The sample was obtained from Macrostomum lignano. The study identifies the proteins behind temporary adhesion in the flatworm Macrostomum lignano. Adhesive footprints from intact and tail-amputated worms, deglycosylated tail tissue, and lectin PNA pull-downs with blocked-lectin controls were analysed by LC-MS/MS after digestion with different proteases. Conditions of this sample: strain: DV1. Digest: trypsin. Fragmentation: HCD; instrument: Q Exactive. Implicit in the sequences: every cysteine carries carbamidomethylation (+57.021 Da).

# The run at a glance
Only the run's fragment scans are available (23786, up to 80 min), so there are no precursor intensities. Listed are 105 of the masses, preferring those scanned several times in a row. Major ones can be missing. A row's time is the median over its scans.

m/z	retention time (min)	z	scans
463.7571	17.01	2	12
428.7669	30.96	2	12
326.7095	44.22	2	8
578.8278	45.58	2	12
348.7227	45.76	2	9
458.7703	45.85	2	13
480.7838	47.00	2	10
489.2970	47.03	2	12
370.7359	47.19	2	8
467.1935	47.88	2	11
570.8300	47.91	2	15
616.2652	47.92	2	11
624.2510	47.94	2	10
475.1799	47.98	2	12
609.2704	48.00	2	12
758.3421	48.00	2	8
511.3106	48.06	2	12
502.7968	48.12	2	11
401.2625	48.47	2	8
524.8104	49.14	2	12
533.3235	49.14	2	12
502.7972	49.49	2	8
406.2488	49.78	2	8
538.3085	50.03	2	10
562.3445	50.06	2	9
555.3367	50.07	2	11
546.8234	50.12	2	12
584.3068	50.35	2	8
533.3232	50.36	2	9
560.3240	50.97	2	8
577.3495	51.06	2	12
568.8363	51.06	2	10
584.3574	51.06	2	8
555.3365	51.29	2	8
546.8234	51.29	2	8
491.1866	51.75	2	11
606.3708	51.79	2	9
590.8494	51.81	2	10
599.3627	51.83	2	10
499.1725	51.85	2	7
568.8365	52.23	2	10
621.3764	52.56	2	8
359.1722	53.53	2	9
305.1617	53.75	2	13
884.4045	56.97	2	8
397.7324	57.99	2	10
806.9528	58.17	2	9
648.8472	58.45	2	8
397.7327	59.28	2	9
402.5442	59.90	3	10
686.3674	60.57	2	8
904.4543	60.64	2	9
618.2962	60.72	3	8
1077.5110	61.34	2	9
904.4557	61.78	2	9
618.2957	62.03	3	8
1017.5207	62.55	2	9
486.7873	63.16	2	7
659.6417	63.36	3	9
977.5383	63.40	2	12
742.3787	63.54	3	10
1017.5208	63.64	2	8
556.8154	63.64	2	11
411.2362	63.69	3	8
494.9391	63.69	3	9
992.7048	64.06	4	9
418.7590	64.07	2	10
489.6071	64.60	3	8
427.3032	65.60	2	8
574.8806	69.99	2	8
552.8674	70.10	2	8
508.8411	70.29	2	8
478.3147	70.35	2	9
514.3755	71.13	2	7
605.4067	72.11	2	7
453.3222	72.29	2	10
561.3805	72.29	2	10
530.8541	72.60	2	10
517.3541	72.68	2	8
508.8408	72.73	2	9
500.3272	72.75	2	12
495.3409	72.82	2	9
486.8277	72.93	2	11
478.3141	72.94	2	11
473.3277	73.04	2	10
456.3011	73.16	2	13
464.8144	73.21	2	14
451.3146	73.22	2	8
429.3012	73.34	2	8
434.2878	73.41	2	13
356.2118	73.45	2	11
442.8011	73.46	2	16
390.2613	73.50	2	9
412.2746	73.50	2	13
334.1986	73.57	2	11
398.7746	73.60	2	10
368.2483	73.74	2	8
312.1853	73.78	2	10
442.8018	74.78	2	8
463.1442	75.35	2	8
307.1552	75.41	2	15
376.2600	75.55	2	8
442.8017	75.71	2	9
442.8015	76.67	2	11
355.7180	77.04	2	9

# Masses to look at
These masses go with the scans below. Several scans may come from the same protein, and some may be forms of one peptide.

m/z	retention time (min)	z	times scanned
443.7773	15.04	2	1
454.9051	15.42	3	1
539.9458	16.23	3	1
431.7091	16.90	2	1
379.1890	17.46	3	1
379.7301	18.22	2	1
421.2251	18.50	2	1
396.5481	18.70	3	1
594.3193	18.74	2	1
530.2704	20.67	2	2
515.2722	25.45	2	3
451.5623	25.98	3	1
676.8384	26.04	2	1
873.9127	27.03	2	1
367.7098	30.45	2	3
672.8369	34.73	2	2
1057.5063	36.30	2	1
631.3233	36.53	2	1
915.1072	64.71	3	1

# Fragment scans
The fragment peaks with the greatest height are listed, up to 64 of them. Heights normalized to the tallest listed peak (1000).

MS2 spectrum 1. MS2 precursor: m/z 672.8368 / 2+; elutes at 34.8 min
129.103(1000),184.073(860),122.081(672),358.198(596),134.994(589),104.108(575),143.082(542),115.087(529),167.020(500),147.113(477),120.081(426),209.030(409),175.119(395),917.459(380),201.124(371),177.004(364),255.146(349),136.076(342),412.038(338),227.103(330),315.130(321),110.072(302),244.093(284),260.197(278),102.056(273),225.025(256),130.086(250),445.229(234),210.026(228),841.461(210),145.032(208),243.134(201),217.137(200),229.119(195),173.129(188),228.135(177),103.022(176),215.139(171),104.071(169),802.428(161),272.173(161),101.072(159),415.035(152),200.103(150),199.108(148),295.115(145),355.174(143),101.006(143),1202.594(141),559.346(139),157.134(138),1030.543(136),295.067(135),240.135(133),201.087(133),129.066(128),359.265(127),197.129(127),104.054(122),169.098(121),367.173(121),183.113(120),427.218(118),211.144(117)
Top candidate: AAGDLDQDAEVLK [high]
Source protein: Tubulin-specific chaperone A (BOX15_Mlig003020g2, A0A267DM21)
Identified fragments: 101.072 = imm. Q, 102.056 = imm. E, 115.087 = a2, 129.103 = y1-H2O, 130.086 = y1-NH3, 143.082 = b2, 147.113 = y1, 200.103 = b3, 244.093 = internal-AGD, 260.197 = y2, 315.130 = b4, 359.265 = y3, 559.346 = y5, 802.428 = y7, 917.459 = y8, 1030.543 = y9, 1202.594 = y11

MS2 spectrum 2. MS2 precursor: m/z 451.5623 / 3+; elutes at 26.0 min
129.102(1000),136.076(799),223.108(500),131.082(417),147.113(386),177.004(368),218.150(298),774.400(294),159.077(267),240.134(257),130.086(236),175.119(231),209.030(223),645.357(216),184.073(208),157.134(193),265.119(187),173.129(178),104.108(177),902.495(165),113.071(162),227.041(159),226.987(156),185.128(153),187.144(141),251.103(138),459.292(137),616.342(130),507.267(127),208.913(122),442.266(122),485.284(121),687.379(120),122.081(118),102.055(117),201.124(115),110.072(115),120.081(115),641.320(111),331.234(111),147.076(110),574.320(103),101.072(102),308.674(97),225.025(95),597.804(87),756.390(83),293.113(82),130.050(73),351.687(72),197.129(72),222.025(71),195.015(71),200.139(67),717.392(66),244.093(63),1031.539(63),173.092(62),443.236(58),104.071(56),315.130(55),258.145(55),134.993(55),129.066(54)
Top candidate: ASYEKEADQLAK [high]
Source protein: Tubulin-specific chaperone A (BOX15_Mlig003020g2, A0A267DM21)
Identified fragments: 101.072 = imm. Q, 102.055 = imm. E, 129.102 = y1-H2O, 130.086 = y1-NH3, 131.082 = a2, 136.076 = imm. Y, 147.113 = y1, 159.077 = b2, 200.139 = y2-H2O, 201.124 = y2-NH3, 218.150 = y2, 315.130 = internal-ADQ, 331.234 = y3, 442.266 = y4-NH3, 443.236 = y8-NH3++, 459.292 = y4, 507.267 = y9-H2O++, 574.320 = y5, 597.804 = y10++, 641.320 = y11++, 645.357 = y6, 756.390 = y7-H2O, 774.400 = y7, 902.495 = y8, 1031.539 = y9

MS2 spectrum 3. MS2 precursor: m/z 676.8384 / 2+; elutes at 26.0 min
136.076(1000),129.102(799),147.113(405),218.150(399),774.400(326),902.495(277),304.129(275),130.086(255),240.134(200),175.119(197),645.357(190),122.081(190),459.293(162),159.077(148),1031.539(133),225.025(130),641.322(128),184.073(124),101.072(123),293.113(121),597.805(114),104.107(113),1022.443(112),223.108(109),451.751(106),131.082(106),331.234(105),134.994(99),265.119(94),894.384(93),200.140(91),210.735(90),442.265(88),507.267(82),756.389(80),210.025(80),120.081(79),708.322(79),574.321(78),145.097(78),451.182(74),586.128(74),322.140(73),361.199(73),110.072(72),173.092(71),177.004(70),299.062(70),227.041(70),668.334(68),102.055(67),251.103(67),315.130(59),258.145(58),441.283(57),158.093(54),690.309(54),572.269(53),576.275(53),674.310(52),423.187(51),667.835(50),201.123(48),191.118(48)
Same neutral mass as scan 2, at another charge and at about the same time. Shared peaks include scan 2's y4, y5, y6, y7, y8, y9, y10++ and y11++.
Top candidate: ASYEKEADQLAK [high]
Source protein: Tubulin-specific chaperone A (BOX15_Mlig003020g2, A0A267DM21)
Identified fragments: 101.072 = imm. Q, 102.055 = imm. E, 129.102 = y1-H2O, 130.086 = y1-NH3, 131.082 = a2, 136.076 = imm. Y, 147.113 = y1, 159.077 = b2, 200.140 = y2-H2O, 201.123 = y2-NH3, 218.150 = y2, 223.108 = internal-SY-CO, 240.134 = internal-EK-H2O, 251.103 = internal-SY, 258.145 = internal-EK, 265.119 = internal-YE-CO, 293.113 = internal-YE, 304.129 = b3-H2O, 315.130 = internal-ADQ, 322.140 = b3, 331.234 = y3, 423.187 = a4, 441.283 = y4-H2O, 442.265 = y4-NH3, 451.182 = b4, 451.751 = y8++, 459.293 = y4, 507.267 = y9-H2O++, 574.321 = y5, 597.805 = y10++, 641.322 = y11++, 645.357 = y6, 667.835 = prec-H2O++, 668.334 = prec-H2O++ isotope, 690.309 = b6-H2O, 708.322 = b6, 756.389 = y7-H2O, 774.400 = y7, 894.384 = b8, 902.495 = y8, 1022.443 = b9, 1031.539 = y9

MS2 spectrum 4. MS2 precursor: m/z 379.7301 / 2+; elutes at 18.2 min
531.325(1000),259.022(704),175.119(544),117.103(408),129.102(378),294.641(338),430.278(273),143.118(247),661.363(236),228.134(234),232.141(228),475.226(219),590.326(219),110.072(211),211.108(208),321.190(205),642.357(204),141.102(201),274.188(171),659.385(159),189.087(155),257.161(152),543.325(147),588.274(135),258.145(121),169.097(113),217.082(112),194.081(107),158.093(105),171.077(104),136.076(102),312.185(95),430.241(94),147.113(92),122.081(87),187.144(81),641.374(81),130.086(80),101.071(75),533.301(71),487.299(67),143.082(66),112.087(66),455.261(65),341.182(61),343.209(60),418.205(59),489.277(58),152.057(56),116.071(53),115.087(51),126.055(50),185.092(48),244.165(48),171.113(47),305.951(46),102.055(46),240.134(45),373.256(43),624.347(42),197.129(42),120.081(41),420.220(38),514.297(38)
Top candidate: VQTGVVR [high]
Source protein: a variant or close relative of Tubulin-specific chaperone A (BOX15_Mlig003020g2, A0A267DM21)
Identified fragments: 101.071 = imm. Q, 112.087 = imm. R-NH3, 158.093 = y1-NH3, 175.119 = y1, 211.108 = b2-NH3, 228.134 = b2, 240.134 = internal-TGV-H2O, 257.161 = y2-NH3, 258.145 = internal-TGV, 274.188 = y2, 321.190 = y6-H2O++, 373.256 = y3, 430.278 = y4, 514.297 = y5-NH3, 531.325 = y5, 641.374 = y6-H2O, 642.357 = y6-NH3, 659.385 = y6

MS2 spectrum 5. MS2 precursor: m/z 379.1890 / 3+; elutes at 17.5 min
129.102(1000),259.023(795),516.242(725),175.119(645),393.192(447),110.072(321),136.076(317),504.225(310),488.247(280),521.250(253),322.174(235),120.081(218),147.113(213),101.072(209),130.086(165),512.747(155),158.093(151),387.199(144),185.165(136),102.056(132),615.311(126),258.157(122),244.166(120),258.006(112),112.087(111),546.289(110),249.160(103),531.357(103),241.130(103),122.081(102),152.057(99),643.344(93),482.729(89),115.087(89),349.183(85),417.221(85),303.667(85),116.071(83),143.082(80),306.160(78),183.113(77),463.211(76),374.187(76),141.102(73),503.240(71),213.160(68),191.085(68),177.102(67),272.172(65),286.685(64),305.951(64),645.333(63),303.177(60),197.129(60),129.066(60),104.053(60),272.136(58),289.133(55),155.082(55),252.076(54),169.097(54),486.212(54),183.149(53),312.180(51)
Top candidate: TREEVQSMR [high]
Source protein: Pyruvate dehydrogenase E1 component subunit alpha (A0A1I8HX36)
Identified fragments: 101.072 = imm. Q, 102.056 = imm. E, 104.053 = imm. M, 112.087 = imm. R-NH3, 158.093 = y1-NH3, 175.119 = y1, 241.130 = b2-NH3, 258.157 = b2, 289.133 = y2-NH3, 306.160 = y2, 387.199 = b3, 393.192 = y3, 488.247 = a4, 503.240 = y4-H2O, 504.225 = y4-NH3, 516.242 = b4, 521.250 = y4, 615.311 = b5

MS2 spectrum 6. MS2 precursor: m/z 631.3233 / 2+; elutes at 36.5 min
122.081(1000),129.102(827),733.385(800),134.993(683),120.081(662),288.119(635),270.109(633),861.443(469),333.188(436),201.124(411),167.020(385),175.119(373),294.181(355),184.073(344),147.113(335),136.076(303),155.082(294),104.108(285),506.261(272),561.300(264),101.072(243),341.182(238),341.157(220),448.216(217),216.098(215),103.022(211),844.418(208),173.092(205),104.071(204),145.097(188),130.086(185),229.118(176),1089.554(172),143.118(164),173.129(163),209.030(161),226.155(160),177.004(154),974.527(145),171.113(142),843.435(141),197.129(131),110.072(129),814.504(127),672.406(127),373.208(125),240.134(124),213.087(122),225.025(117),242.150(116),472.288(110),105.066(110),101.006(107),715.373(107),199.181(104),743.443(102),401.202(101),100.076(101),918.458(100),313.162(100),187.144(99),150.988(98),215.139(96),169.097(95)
Top candidate: ATDLQTALDASR [high]
Source protein: Uncharacterized protein (BOX15_Mlig032399g8, A0A267DL77)
Identified fragments: 101.072 = imm. Q, 145.097 = a2, 155.082 = b2-H2O, 173.092 = b2, 175.119 = y1, 270.109 = b3-H2O, 288.119 = b3, 333.188 = y3, 373.208 = a4, 401.202 = b4, 448.216 = y4, 561.300 = y5, 715.373 = y7-H2O, 733.385 = y7, 843.435 = y8-H2O, 844.418 = y8-NH3, 861.443 = y8, 974.527 = y9, 1089.554 = y10

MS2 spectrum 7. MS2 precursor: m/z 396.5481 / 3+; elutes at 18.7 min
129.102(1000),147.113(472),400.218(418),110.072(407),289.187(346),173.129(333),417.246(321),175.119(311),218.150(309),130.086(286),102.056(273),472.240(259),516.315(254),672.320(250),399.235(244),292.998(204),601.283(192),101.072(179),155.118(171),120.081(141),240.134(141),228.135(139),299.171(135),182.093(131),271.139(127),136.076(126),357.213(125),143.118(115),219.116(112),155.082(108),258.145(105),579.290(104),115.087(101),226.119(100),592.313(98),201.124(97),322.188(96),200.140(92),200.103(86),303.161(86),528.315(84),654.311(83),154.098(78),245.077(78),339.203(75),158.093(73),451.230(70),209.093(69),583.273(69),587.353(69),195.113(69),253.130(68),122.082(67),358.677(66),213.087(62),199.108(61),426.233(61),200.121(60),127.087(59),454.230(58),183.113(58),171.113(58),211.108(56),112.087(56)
Top candidate: KEVDEAVQAAK [high]
Source protein: Pyruvate dehydrogenase E1 component subunit alpha (A0A1I8HX36)
Identified fragments: 101.072 = imm. Q, 102.056 = imm. E, 129.102 = y1-H2O, 130.086 = y1-NH3, 147.113 = y1, 200.140 = y2-H2O, 201.124 = y2-NH3, 218.150 = y2, 240.134 = b2-H2O, 258.145 = b2, 271.139 = internal-QAA, 289.187 = y3, 299.171 = internal-AVQ, 339.203 = b3-H2O, 357.213 = b3, 399.235 = y4-H2O, 400.218 = y4-NH3, 417.246 = y4, 454.230 = b4-H2O, 472.240 = b4, 516.315 = y5, 583.273 = b5-H2O, 587.353 = y6, 601.283 = b5, 654.311 = b6-H2O, 672.320 = b6

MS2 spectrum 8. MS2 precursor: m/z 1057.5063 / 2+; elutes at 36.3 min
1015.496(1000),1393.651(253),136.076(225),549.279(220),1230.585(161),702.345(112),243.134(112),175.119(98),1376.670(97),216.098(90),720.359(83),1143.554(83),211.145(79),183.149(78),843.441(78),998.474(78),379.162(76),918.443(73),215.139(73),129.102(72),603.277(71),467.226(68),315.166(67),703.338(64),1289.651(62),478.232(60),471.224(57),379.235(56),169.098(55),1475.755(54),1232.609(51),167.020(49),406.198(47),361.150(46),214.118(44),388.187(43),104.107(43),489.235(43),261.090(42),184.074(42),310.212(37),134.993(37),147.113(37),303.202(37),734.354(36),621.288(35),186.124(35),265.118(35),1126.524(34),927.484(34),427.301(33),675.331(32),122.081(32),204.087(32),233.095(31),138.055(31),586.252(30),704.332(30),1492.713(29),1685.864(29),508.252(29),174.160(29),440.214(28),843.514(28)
Top candidate: ELYTNVYSQPPSGQPNYR selected as M+1 [high]
Source protein: Pyruvate dehydrogenase E1 component subunit alpha (A0A1I8HX36)
Identified fragments: 136.076 = imm. Y, 175.119 = y1, 186.124 = internal-NV-CO, 214.118 = internal-NV, 215.139 = a2, 216.098 = internal-TN, 243.134 = b2, 265.118 = internal-YT, 315.166 = internal-TNV, 361.150 = internal-YTN-H2O, 379.162 = internal-YTN, 388.187 = b3-H2O, 406.198 = b3, 467.226 = internal-PPSGQ, 478.232 = internal-YTNV, 489.235 = b4-H2O, 508.252 = y9++, 549.279 = y4, 603.277 = b5-H2O, 621.288 = b5, 702.345 = b6-H2O, 720.359 = b6, 734.354 = y6, 918.443 = y8, 998.474 = y9-NH3, 1015.496 = y9, 1126.524 = y10-NH3, 1143.554 = y10, 1230.585 = y11, 1393.651 = y12, 1492.713 = y13

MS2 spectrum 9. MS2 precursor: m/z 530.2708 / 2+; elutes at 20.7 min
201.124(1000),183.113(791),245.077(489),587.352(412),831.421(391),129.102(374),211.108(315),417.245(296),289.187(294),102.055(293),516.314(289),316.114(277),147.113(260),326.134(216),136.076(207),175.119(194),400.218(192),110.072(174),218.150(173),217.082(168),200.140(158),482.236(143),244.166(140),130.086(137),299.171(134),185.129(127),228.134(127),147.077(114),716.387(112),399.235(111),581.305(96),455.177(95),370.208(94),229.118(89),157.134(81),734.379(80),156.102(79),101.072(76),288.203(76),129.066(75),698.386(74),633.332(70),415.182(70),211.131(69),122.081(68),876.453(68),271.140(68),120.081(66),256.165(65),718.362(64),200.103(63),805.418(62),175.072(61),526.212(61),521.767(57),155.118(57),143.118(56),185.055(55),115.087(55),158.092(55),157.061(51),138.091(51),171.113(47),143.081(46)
Relative to scan 7, the neutral mass is about 128.10 Da lighter. Shared peaks include that scan's y1, y2, y3, y4, y5 and y6. Moved by the same mass: that scan's b3 to 229.118 (b2 here).
Top candidate: EVDEAVQAAK [high]
Source protein: Pyruvate dehydrogenase E1 component subunit alpha (A0A1I8HX36)
Identified fragments: 101.072 = imm. Q, 102.055 = a1, 115.087 = internal-AA-CO, 129.102 = y1-H2O, 130.086 = y1-NH3, 143.081 = internal-AA, 143.118 = internal-AV-CO, 147.113 = y1, 171.113 = internal-AV, 200.103 = internal-QA, 200.140 = y2-H2O, 201.124 = a2, 211.108 = b2-H2O, 217.082 = internal-DE-CO, 218.150 = y2, 228.134 = internal-VQ, 229.118 = b2, 245.077 = internal-DE, 271.140 = internal-QAA, 289.187 = y3, 299.171 = internal-AVQ, 316.114 = internal-DEA, 326.134 = b3-H2O, 370.208 = internal-AVQA, 399.235 = y4-H2O, 400.218 = y4-NH3, 415.182 = internal-VDEA, 417.245 = y4, 455.177 = b4-H2O, 516.314 = y5, 526.212 = b5-H2O, 587.352 = y6, 698.386 = y7-H2O, 716.387 = y7, 831.421 = y8

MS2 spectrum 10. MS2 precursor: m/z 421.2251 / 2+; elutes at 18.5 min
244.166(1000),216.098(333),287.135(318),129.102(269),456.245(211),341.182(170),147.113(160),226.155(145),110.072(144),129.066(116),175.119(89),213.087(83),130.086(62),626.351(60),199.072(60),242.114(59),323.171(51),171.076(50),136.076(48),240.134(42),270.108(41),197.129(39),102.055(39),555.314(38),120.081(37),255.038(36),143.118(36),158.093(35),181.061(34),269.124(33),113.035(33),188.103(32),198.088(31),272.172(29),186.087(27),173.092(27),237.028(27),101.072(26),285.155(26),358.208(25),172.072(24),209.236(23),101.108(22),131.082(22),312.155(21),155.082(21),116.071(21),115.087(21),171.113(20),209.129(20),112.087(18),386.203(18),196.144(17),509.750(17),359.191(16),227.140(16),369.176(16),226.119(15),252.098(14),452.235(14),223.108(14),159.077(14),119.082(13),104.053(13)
Top candidate: TNAVPDPK [high]
Source protein: Pyruvate dehydrogenase E1 component subunit alpha (A0A1I8HX36)
Identified fragments: 101.108 = imm. K, 129.102 = y1-H2O, 130.086 = y1-NH3, 143.118 = internal-AV-CO, 147.113 = y1, 158.093 = internal-NA-CO, 171.113 = internal-AV, 186.087 = internal-NA, 188.103 = a2, 197.129 = internal-VP, 198.088 = b2-H2O, 199.072 = b2-NH3, 213.087 = internal-PD, 216.098 = b2, 226.155 = y2-H2O, 227.140 = y2-NH3, 244.166 = y2, 269.124 = b3-H2O, 270.108 = b3-NH3, 285.155 = internal-NAV, 287.135 = b3, 312.155 = internal-VPD, 341.182 = y3-H2O, 358.208 = a4, 359.191 = y3, 369.176 = b4-NH3, 386.203 = b4, 456.245 = y4, 555.314 = y5, 626.351 = y6

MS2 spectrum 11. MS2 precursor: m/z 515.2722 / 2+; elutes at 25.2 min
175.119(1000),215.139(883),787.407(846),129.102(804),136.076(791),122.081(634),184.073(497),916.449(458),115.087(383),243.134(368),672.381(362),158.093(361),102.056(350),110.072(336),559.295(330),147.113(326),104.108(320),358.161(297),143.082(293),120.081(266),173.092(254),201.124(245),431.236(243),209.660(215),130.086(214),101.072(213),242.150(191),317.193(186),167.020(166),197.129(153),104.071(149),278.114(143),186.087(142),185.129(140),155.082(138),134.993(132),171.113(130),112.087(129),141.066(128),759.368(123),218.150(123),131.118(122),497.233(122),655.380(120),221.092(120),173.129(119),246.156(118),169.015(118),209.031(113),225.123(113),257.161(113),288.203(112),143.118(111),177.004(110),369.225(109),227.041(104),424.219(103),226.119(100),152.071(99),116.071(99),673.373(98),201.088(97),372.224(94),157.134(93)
Top candidate: IEDLQNAAR [high]
Source protein: Centrosomal protein of 162 kDa (A0A1I8I410)
Identified fragments: 101.072 = imm. Q, 102.056 = imm. E, 112.087 = imm. R-NH3, 158.093 = y1-NH3, 175.119 = y1, 215.139 = a2, 225.123 = b2-H2O, 243.134 = b2, 246.156 = y2, 317.193 = y3, 358.161 = b3, 431.236 = y4, 559.295 = y5, 672.381 = y6, 787.407 = y7, 916.449 = y8

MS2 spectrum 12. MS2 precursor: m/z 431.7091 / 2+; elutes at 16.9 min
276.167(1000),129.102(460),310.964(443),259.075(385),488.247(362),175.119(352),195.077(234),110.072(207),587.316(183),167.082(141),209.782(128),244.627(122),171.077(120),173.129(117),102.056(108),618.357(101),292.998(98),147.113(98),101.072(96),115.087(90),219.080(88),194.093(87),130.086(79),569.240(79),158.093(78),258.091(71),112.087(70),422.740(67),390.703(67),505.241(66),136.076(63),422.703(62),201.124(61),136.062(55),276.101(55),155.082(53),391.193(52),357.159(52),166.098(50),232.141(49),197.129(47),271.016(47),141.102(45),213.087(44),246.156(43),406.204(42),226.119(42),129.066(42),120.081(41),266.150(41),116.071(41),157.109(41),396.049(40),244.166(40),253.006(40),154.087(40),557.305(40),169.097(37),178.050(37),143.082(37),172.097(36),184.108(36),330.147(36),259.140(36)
Top candidate: QM(+15.99)VPDTR [high]
Source protein: Tubulin-specific chaperone A (BOX15_Mlig003020g2, A0A267DM21)
Identified fragments: 101.072 = a1, 112.087 = imm. R-NH3, 157.109 = y1-H2O, 158.093 = y1-NH3, 175.119 = y1, 197.129 = internal-VP, 213.087 = internal-PD, 244.627 = y4++, 258.091 = b2-H2O, 259.075 = b2-NH3, 259.140 = y2-NH3, 276.101 = b2, 276.167 = y2, 357.159 = b3-H2O, 391.193 = y3, 422.703 = prec-H2O++, 488.247 = y4, 569.240 = b5-H2O, 587.316 = y5

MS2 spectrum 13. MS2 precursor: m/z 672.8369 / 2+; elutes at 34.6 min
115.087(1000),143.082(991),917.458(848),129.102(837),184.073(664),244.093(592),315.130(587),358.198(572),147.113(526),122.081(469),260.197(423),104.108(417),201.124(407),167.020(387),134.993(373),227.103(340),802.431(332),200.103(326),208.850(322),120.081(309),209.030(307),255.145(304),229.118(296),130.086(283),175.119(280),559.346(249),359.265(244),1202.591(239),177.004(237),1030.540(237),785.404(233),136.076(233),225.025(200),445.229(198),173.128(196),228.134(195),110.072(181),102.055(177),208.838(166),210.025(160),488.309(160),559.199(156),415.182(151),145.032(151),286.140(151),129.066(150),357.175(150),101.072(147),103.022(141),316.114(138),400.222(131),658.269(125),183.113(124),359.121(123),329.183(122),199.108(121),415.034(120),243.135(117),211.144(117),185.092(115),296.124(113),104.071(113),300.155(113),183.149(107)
Same precursor as scan 1 and at about the same time. Shared peaks include that scan's y1, y2, y3, y5, y7, y8, y9 and y11.
Top candidate: AAGDLDQDAEVLK [high]
Source protein: Tubulin-specific chaperone A (BOX15_Mlig003020g2, A0A267DM21)
Identified fragments: 101.072 = imm. Q, 102.055 = imm. E, 115.087 = a2, 129.102 = y1-H2O, 130.086 = y1-NH3, 143.082 = b2, 147.113 = y1, 200.103 = b3, 244.093 = internal-AGD, 260.197 = y2, 286.140 = internal-GDL, 300.155 = internal-AEV, 315.130 = b4, 316.114 = internal-DAE, 357.175 = internal-LDQ, 359.121 = internal-DQD, 359.265 = y3, 415.182 = internal-DAEV, 488.309 = y4, 559.346 = y5, 785.404 = y7-NH3, 802.431 = y7, 917.458 = y8, 1030.540 = y9, 1202.591 = y11

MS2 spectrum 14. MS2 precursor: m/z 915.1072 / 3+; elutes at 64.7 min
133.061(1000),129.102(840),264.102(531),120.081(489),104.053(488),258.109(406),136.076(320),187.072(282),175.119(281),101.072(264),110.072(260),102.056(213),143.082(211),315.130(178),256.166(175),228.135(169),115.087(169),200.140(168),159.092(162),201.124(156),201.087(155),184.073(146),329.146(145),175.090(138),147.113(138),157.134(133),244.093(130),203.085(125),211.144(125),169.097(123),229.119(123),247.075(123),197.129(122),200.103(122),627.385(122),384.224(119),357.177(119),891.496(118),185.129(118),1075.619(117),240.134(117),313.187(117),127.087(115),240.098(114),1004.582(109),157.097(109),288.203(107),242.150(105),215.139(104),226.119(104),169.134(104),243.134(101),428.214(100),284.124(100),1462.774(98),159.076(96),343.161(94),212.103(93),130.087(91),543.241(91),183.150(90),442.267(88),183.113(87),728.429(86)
Compared with scan 13, this peptide measures about 1398.64 Da heavier. Shared peaks include that scan's b2, b3 and b4.
Top candidate: AAGDLDQDAEVLKEALEQVGVGEAAMN [fairly high]
Source protein: Tubulin-specific chaperone A (BOX15_Mlig003020g2, A0A267DM21)
Identified fragments: 101.072 = imm. Q, 102.056 = imm. E, 104.053 = imm. M, 115.087 = a2, 133.061 = y1, 143.082 = b2, 200.103 = b3, 240.098 = internal-GEA-H2O, 244.093 = internal-AGD, 247.075 = y2-NH3, 256.166 = internal-VGV, 258.109 = internal-GEA, 264.102 = y2, 313.187 = internal-VGVG, 315.130 = b4, 329.146 = internal-GEAA, 343.161 = internal-GVGE, 357.177 = internal-LDQ, 384.224 = internal-QVGV, 428.214 = b5, 442.267 = internal-LKEA, 543.241 = b6

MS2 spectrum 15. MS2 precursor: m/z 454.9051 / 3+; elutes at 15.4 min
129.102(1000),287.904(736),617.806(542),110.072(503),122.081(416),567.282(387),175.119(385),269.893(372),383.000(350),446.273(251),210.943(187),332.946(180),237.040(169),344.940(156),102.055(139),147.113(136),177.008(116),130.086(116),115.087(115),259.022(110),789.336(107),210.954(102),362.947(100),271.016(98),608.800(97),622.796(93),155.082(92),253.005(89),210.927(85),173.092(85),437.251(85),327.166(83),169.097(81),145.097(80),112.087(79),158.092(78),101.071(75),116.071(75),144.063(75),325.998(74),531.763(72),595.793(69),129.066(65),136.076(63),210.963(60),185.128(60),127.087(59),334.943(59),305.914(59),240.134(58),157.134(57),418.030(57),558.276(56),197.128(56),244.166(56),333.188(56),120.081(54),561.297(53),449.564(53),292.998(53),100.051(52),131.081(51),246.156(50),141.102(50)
Top candidate: KTATERDDLGTR [high]
Source protein: Centrosomal protein of 162 kDa (A0A1I8I410)
Identified fragments: 102.055 = imm. E, 112.087 = imm. R-NH3, 158.092 = y1-NH3, 175.119 = y1, 333.188 = y3, 446.273 = y4, 531.763 = y9++, 558.276 = y10-H2O++, 561.297 = y5, 567.282 = y10++, 608.800 = y11-H2O++, 617.806 = y11++

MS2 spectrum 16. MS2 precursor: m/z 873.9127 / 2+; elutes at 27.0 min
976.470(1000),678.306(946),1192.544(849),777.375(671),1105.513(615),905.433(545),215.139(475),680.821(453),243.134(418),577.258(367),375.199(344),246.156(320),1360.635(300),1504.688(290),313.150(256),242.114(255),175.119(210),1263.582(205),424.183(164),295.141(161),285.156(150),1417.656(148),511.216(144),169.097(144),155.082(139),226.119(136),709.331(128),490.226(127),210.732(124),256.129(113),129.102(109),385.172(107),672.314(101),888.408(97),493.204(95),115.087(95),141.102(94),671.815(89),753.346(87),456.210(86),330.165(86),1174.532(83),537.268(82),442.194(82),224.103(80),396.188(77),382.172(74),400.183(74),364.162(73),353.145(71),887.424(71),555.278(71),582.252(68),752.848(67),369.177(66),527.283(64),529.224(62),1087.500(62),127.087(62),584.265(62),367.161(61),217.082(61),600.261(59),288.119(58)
Top candidate: LESGPASEAQVTSDEAR [high]
Source protein: Pyruvate dehydrogenase E1 component subunit alpha (A0A1I8HX36)
Identified fragments: 127.087 = internal-GP-CO, 141.102 = internal-PA-CO, 155.082 = internal-GP, 169.097 = internal-PA, 175.119 = y1, 215.139 = a2, 217.082 = internal-ES, 224.103 = internal-SGP-H2O, 226.119 = internal-GPA, 242.114 = internal-SGP, 243.134 = b2, 246.156 = y2, 256.129 = internal-PAS, 288.119 = internal-ASE, 313.150 = internal-SGPA, 330.165 = b3, 369.177 = b4-H2O, 375.199 = y3, 385.172 = internal-PASE, 456.210 = internal-PASEA, 490.226 = y4, 527.283 = a6, 537.268 = b6-H2O, 555.278 = b6, 577.258 = y5, 584.265 = internal-PASEAQ, 671.815 = y13-H2O++, 672.314 = y13-NH3++, 678.306 = y6, 680.821 = y13++, 709.331 = y14++, 752.848 = y15++, 753.346 = b8-H2O, 777.375 = y7, 887.424 = y8-H2O, 888.408 = y8-NH3, 905.433 = y8, 976.470 = y9, 1087.500 = y10-H2O, 1105.513 = y10, 1174.532 = y11-H2O, 1192.544 = y11, 1263.582 = y12, 1360.635 = y13, 1417.656 = y14, 1504.688 = y15

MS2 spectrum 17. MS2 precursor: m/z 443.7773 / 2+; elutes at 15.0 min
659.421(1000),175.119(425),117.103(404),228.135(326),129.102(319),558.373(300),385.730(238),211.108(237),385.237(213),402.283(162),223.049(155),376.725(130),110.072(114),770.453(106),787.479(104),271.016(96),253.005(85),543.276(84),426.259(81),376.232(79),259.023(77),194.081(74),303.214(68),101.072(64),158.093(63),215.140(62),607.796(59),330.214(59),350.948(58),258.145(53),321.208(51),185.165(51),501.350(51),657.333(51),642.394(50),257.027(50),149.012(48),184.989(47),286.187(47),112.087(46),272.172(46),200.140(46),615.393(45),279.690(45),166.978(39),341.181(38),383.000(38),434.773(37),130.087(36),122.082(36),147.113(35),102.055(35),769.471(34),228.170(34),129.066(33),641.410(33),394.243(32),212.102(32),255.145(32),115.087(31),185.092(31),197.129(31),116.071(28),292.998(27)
Top candidate: VQTGVVKR [high]
Source protein: Tubulin-specific chaperone A (BOX15_Mlig003020g2, A0A267DM21)
Identified fragments: 101.072 = imm. Q, 112.087 = imm. R-NH3, 158.093 = y1-NH3, 175.119 = y1, 200.140 = a2, 211.108 = b2-NH3, 228.135 = b2, 228.170 = internal-VK, 258.145 = internal-TGV, 279.690 = y5++, 286.187 = y2-NH3, 303.214 = y2, 321.208 = y6-H2O++, 330.214 = y6++, 385.237 = y7-H2O++, 385.730 = y7-NH3++, 394.243 = y7++, 402.283 = y3, 434.773 = prec-H2O++, 501.350 = y4, 558.373 = y5, 641.410 = y6-H2O, 642.394 = y6-NH3, 659.421 = y6, 769.471 = y7-H2O, 770.453 = y7-NH3, 787.479 = y7

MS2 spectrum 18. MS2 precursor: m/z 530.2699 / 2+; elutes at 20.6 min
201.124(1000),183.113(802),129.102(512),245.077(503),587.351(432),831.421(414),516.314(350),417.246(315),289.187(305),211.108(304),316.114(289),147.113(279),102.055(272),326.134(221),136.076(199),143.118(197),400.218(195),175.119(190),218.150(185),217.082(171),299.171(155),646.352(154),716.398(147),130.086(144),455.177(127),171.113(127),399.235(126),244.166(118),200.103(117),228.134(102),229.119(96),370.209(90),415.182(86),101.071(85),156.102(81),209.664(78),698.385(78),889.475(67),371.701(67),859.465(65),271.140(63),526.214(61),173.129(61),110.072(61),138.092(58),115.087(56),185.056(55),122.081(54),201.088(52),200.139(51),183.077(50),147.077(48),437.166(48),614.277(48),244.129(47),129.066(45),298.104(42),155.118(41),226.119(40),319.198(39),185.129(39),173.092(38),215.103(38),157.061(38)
Same precursor as scan 9 and at about the same time. The peaks in common include scan 9's y1, y2, y3, y4, y5, y6, y7 and y8.
Top candidate: EVDEAVQAAK [high]
Source protein: Pyruvate dehydrogenase E1 component subunit alpha (A0A1I8HX36)
Identified fragments: 101.071 = imm. Q, 102.055 = a1, 129.102 = y1-H2O, 130.086 = y1-NH3, 143.118 = internal-AV-CO, 147.113 = y1, 171.113 = internal-AV, 173.092 = internal-EA-CO, 183.077 = internal-EA-H2O, 200.103 = internal-QA, 200.139 = y2-H2O, 201.088 = internal-EA, 201.124 = a2, 211.108 = b2-H2O, 215.103 = internal-VD, 217.082 = internal-DE-CO, 218.150 = y2, 228.134 = internal-VQ, 229.119 = b2, 245.077 = internal-DE, 271.140 = internal-QAA, 289.187 = y3, 298.104 = internal-DEA-H2O, 299.171 = internal-AVQ, 316.114 = internal-DEA, 326.134 = b3-H2O, 370.209 = internal-AVQA, 399.235 = y4-H2O, 400.218 = y4-NH3, 415.182 = internal-VDEA, 417.246 = y4, 455.177 = b4-H2O, 516.314 = y5, 526.214 = b5-H2O, 587.351 = y6, 698.385 = y7-H2O, 716.398 = y7, 831.421 = y8

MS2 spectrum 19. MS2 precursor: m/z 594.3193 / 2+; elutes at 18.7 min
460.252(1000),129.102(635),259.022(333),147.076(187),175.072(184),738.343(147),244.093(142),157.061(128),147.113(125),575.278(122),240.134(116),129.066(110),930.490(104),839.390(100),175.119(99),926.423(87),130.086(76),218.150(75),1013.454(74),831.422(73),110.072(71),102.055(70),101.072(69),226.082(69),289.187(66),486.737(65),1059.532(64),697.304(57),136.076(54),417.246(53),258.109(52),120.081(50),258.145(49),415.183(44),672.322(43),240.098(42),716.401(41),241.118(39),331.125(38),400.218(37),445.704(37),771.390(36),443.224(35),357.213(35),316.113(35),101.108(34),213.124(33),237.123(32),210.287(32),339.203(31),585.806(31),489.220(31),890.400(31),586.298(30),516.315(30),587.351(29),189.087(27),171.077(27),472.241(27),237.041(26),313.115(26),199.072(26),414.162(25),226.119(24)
The same neutral mass as scan 7, at another charge and at about the same time. Shared peaks include that scan's b4, b6, y1, y2, y3, y4, y5 and y6.
Top candidate: KEVDEAVQAAK [high]
Source protein: Pyruvate dehydrogenase E1 component subunit alpha (A0A1I8HX36)
Identified fragments: 101.072 = imm. Q, 101.108 = a1, 102.055 = imm. E, 129.102 = y1-H2O, 130.086 = y1-NH3, 147.113 = y1, 218.150 = y2, 240.134 = b2-H2O, 241.118 = b2-NH3, 258.145 = b2, 289.187 = y3, 316.113 = internal-DEA, 339.203 = b3-H2O, 357.213 = b3, 400.218 = y4-NH3, 415.183 = internal-VDEA, 417.246 = y4, 472.241 = b4, 516.315 = y5, 585.806 = prec-NH3++, 587.351 = y6, 672.322 = b6, 716.401 = y7, 771.390 = b7, 831.422 = y8, 930.490 = y9, 1059.532 = y10

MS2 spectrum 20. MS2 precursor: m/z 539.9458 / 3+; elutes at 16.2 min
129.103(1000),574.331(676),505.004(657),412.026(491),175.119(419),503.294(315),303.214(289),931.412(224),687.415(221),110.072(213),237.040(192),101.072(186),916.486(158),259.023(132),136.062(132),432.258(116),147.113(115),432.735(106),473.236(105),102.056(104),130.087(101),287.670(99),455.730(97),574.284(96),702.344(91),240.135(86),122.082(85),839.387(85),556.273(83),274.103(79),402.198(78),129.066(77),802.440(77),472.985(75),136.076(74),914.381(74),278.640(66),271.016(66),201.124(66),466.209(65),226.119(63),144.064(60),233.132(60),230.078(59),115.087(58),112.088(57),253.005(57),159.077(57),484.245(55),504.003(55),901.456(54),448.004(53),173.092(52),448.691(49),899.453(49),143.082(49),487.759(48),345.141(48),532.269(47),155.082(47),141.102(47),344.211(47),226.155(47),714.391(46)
Top candidate: KSGEATQNDLAAEKR [high]
Source protein: Centrosomal protein of 162 kDa (A0A1I8I410)
Identified fragments: 101.072 = imm. Q, 102.056 = imm. E, 112.088 = imm. R-NH3, 175.119 = y1, 274.103 = internal-SGE, 278.640 = b6-H2O++, 287.670 = y5++, 303.214 = y2, 344.211 = y6++, 345.141 = internal-SGEA, 402.198 = b4, 432.258 = y3, 466.209 = b9++, 473.236 = b5, 503.294 = y4, 556.273 = b6-H2O, 574.284 = b6, 574.331 = y5, 687.415 = y6, 702.344 = b7, 802.440 = y7, 899.453 = y8-NH3, 914.381 = b9-NH3, 916.486 = y8, 931.412 = b9

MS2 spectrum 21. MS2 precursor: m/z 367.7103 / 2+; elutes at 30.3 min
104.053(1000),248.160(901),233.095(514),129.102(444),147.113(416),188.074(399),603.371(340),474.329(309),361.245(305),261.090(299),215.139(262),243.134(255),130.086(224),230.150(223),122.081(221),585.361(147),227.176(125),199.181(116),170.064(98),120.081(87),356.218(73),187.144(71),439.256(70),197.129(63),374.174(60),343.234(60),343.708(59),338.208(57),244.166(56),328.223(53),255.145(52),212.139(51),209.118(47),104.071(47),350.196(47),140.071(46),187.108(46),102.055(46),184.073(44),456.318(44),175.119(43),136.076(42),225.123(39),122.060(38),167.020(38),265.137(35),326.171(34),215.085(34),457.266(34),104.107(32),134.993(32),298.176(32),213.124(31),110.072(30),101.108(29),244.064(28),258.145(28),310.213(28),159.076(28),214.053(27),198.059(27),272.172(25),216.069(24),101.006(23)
Top candidate: unassigned

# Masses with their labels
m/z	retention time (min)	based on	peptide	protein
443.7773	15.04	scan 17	VQTGVVKR	Tubulin-specific chaperone A (A0A267DM21)
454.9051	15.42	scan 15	KTATERDDLGTR	Centrosomal protein of 162 kDa (A0A1I8I410)
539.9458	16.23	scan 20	KSGEATQNDLAAEKR	Centrosomal protein of 162 kDa (A0A1I8I410)
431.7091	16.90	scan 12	QM(+15.99)VPDTR	Tubulin-specific chaperone A (A0A267DM21)
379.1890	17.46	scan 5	TREEVQSMR	Pyruvate dehydrogenase E1 component subunit alpha (A0A1I8HX36)
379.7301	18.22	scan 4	VQTGVVR	a variant or close relative of Tubulin-specific chaperone A (A0A267DM21)
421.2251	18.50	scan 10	TNAVPDPK	Pyruvate dehydrogenase E1 component subunit alpha (A0A1I8HX36)
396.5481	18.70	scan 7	KEVDEAVQAAK	Pyruvate dehydrogenase E1 component subunit alpha (A0A1I8HX36)
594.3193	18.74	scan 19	KEVDEAVQAAK	Pyruvate dehydrogenase E1 component subunit alpha (A0A1I8HX36)
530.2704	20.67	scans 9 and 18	EVDEAVQAAK	Pyruvate dehydrogenase E1 component subunit alpha (A0A1I8HX36)
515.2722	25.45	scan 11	IEDLQNAAR	Centrosomal protein of 162 kDa (A0A1I8I410)
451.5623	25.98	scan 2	ASYEKEADQLAK	Tubulin-specific chaperone A (A0A267DM21)
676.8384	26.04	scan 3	ASYEKEADQLAK	Tubulin-specific chaperone A (A0A267DM21)
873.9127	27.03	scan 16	LESGPASEAQVTSDEAR	Pyruvate dehydrogenase E1 component subunit alpha (A0A1I8HX36)
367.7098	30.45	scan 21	no label	-
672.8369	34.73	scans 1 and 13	AAGDLDQDAEVLK	Tubulin-specific chaperone A (A0A267DM21)
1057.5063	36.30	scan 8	ELYTNVYSQPPSGQPNYR selected as M+1	Pyruvate dehydrogenase E1 component subunit alpha (A0A1I8HX36)
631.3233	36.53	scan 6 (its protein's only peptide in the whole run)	ATDLQTALDASR	Uncharacterized protein (A0A267DL77) (rests on one peptide)
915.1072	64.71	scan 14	AAGDLDQDAEVLKEALEQVGVGEAAMN	Tubulin-specific chaperone A (A0A267DM21)

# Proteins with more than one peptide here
- Scans 1, 2, 3, 4, 12, 13, 14 and 17: 6 peptides of Tubulin-specific chaperone A (BOX15_Mlig003020g2, A0A267DM21) or of its close relatives.
- Scans 5, 7, 8, 9, 10, 16, 18 and 19: 6 peptides of Pyruvate dehydrogenase E1 component subunit alpha (A0A1I8HX36). These scans cover residues 222-238, 479-487 and 520-556 of its 568 residues.
- Scans 11, 15 and 20: 3 peptides of Centrosomal protein of 162 kDa (A0A1I8I410). These scans cover residues 443-463 and 623-637 of its 998 residues.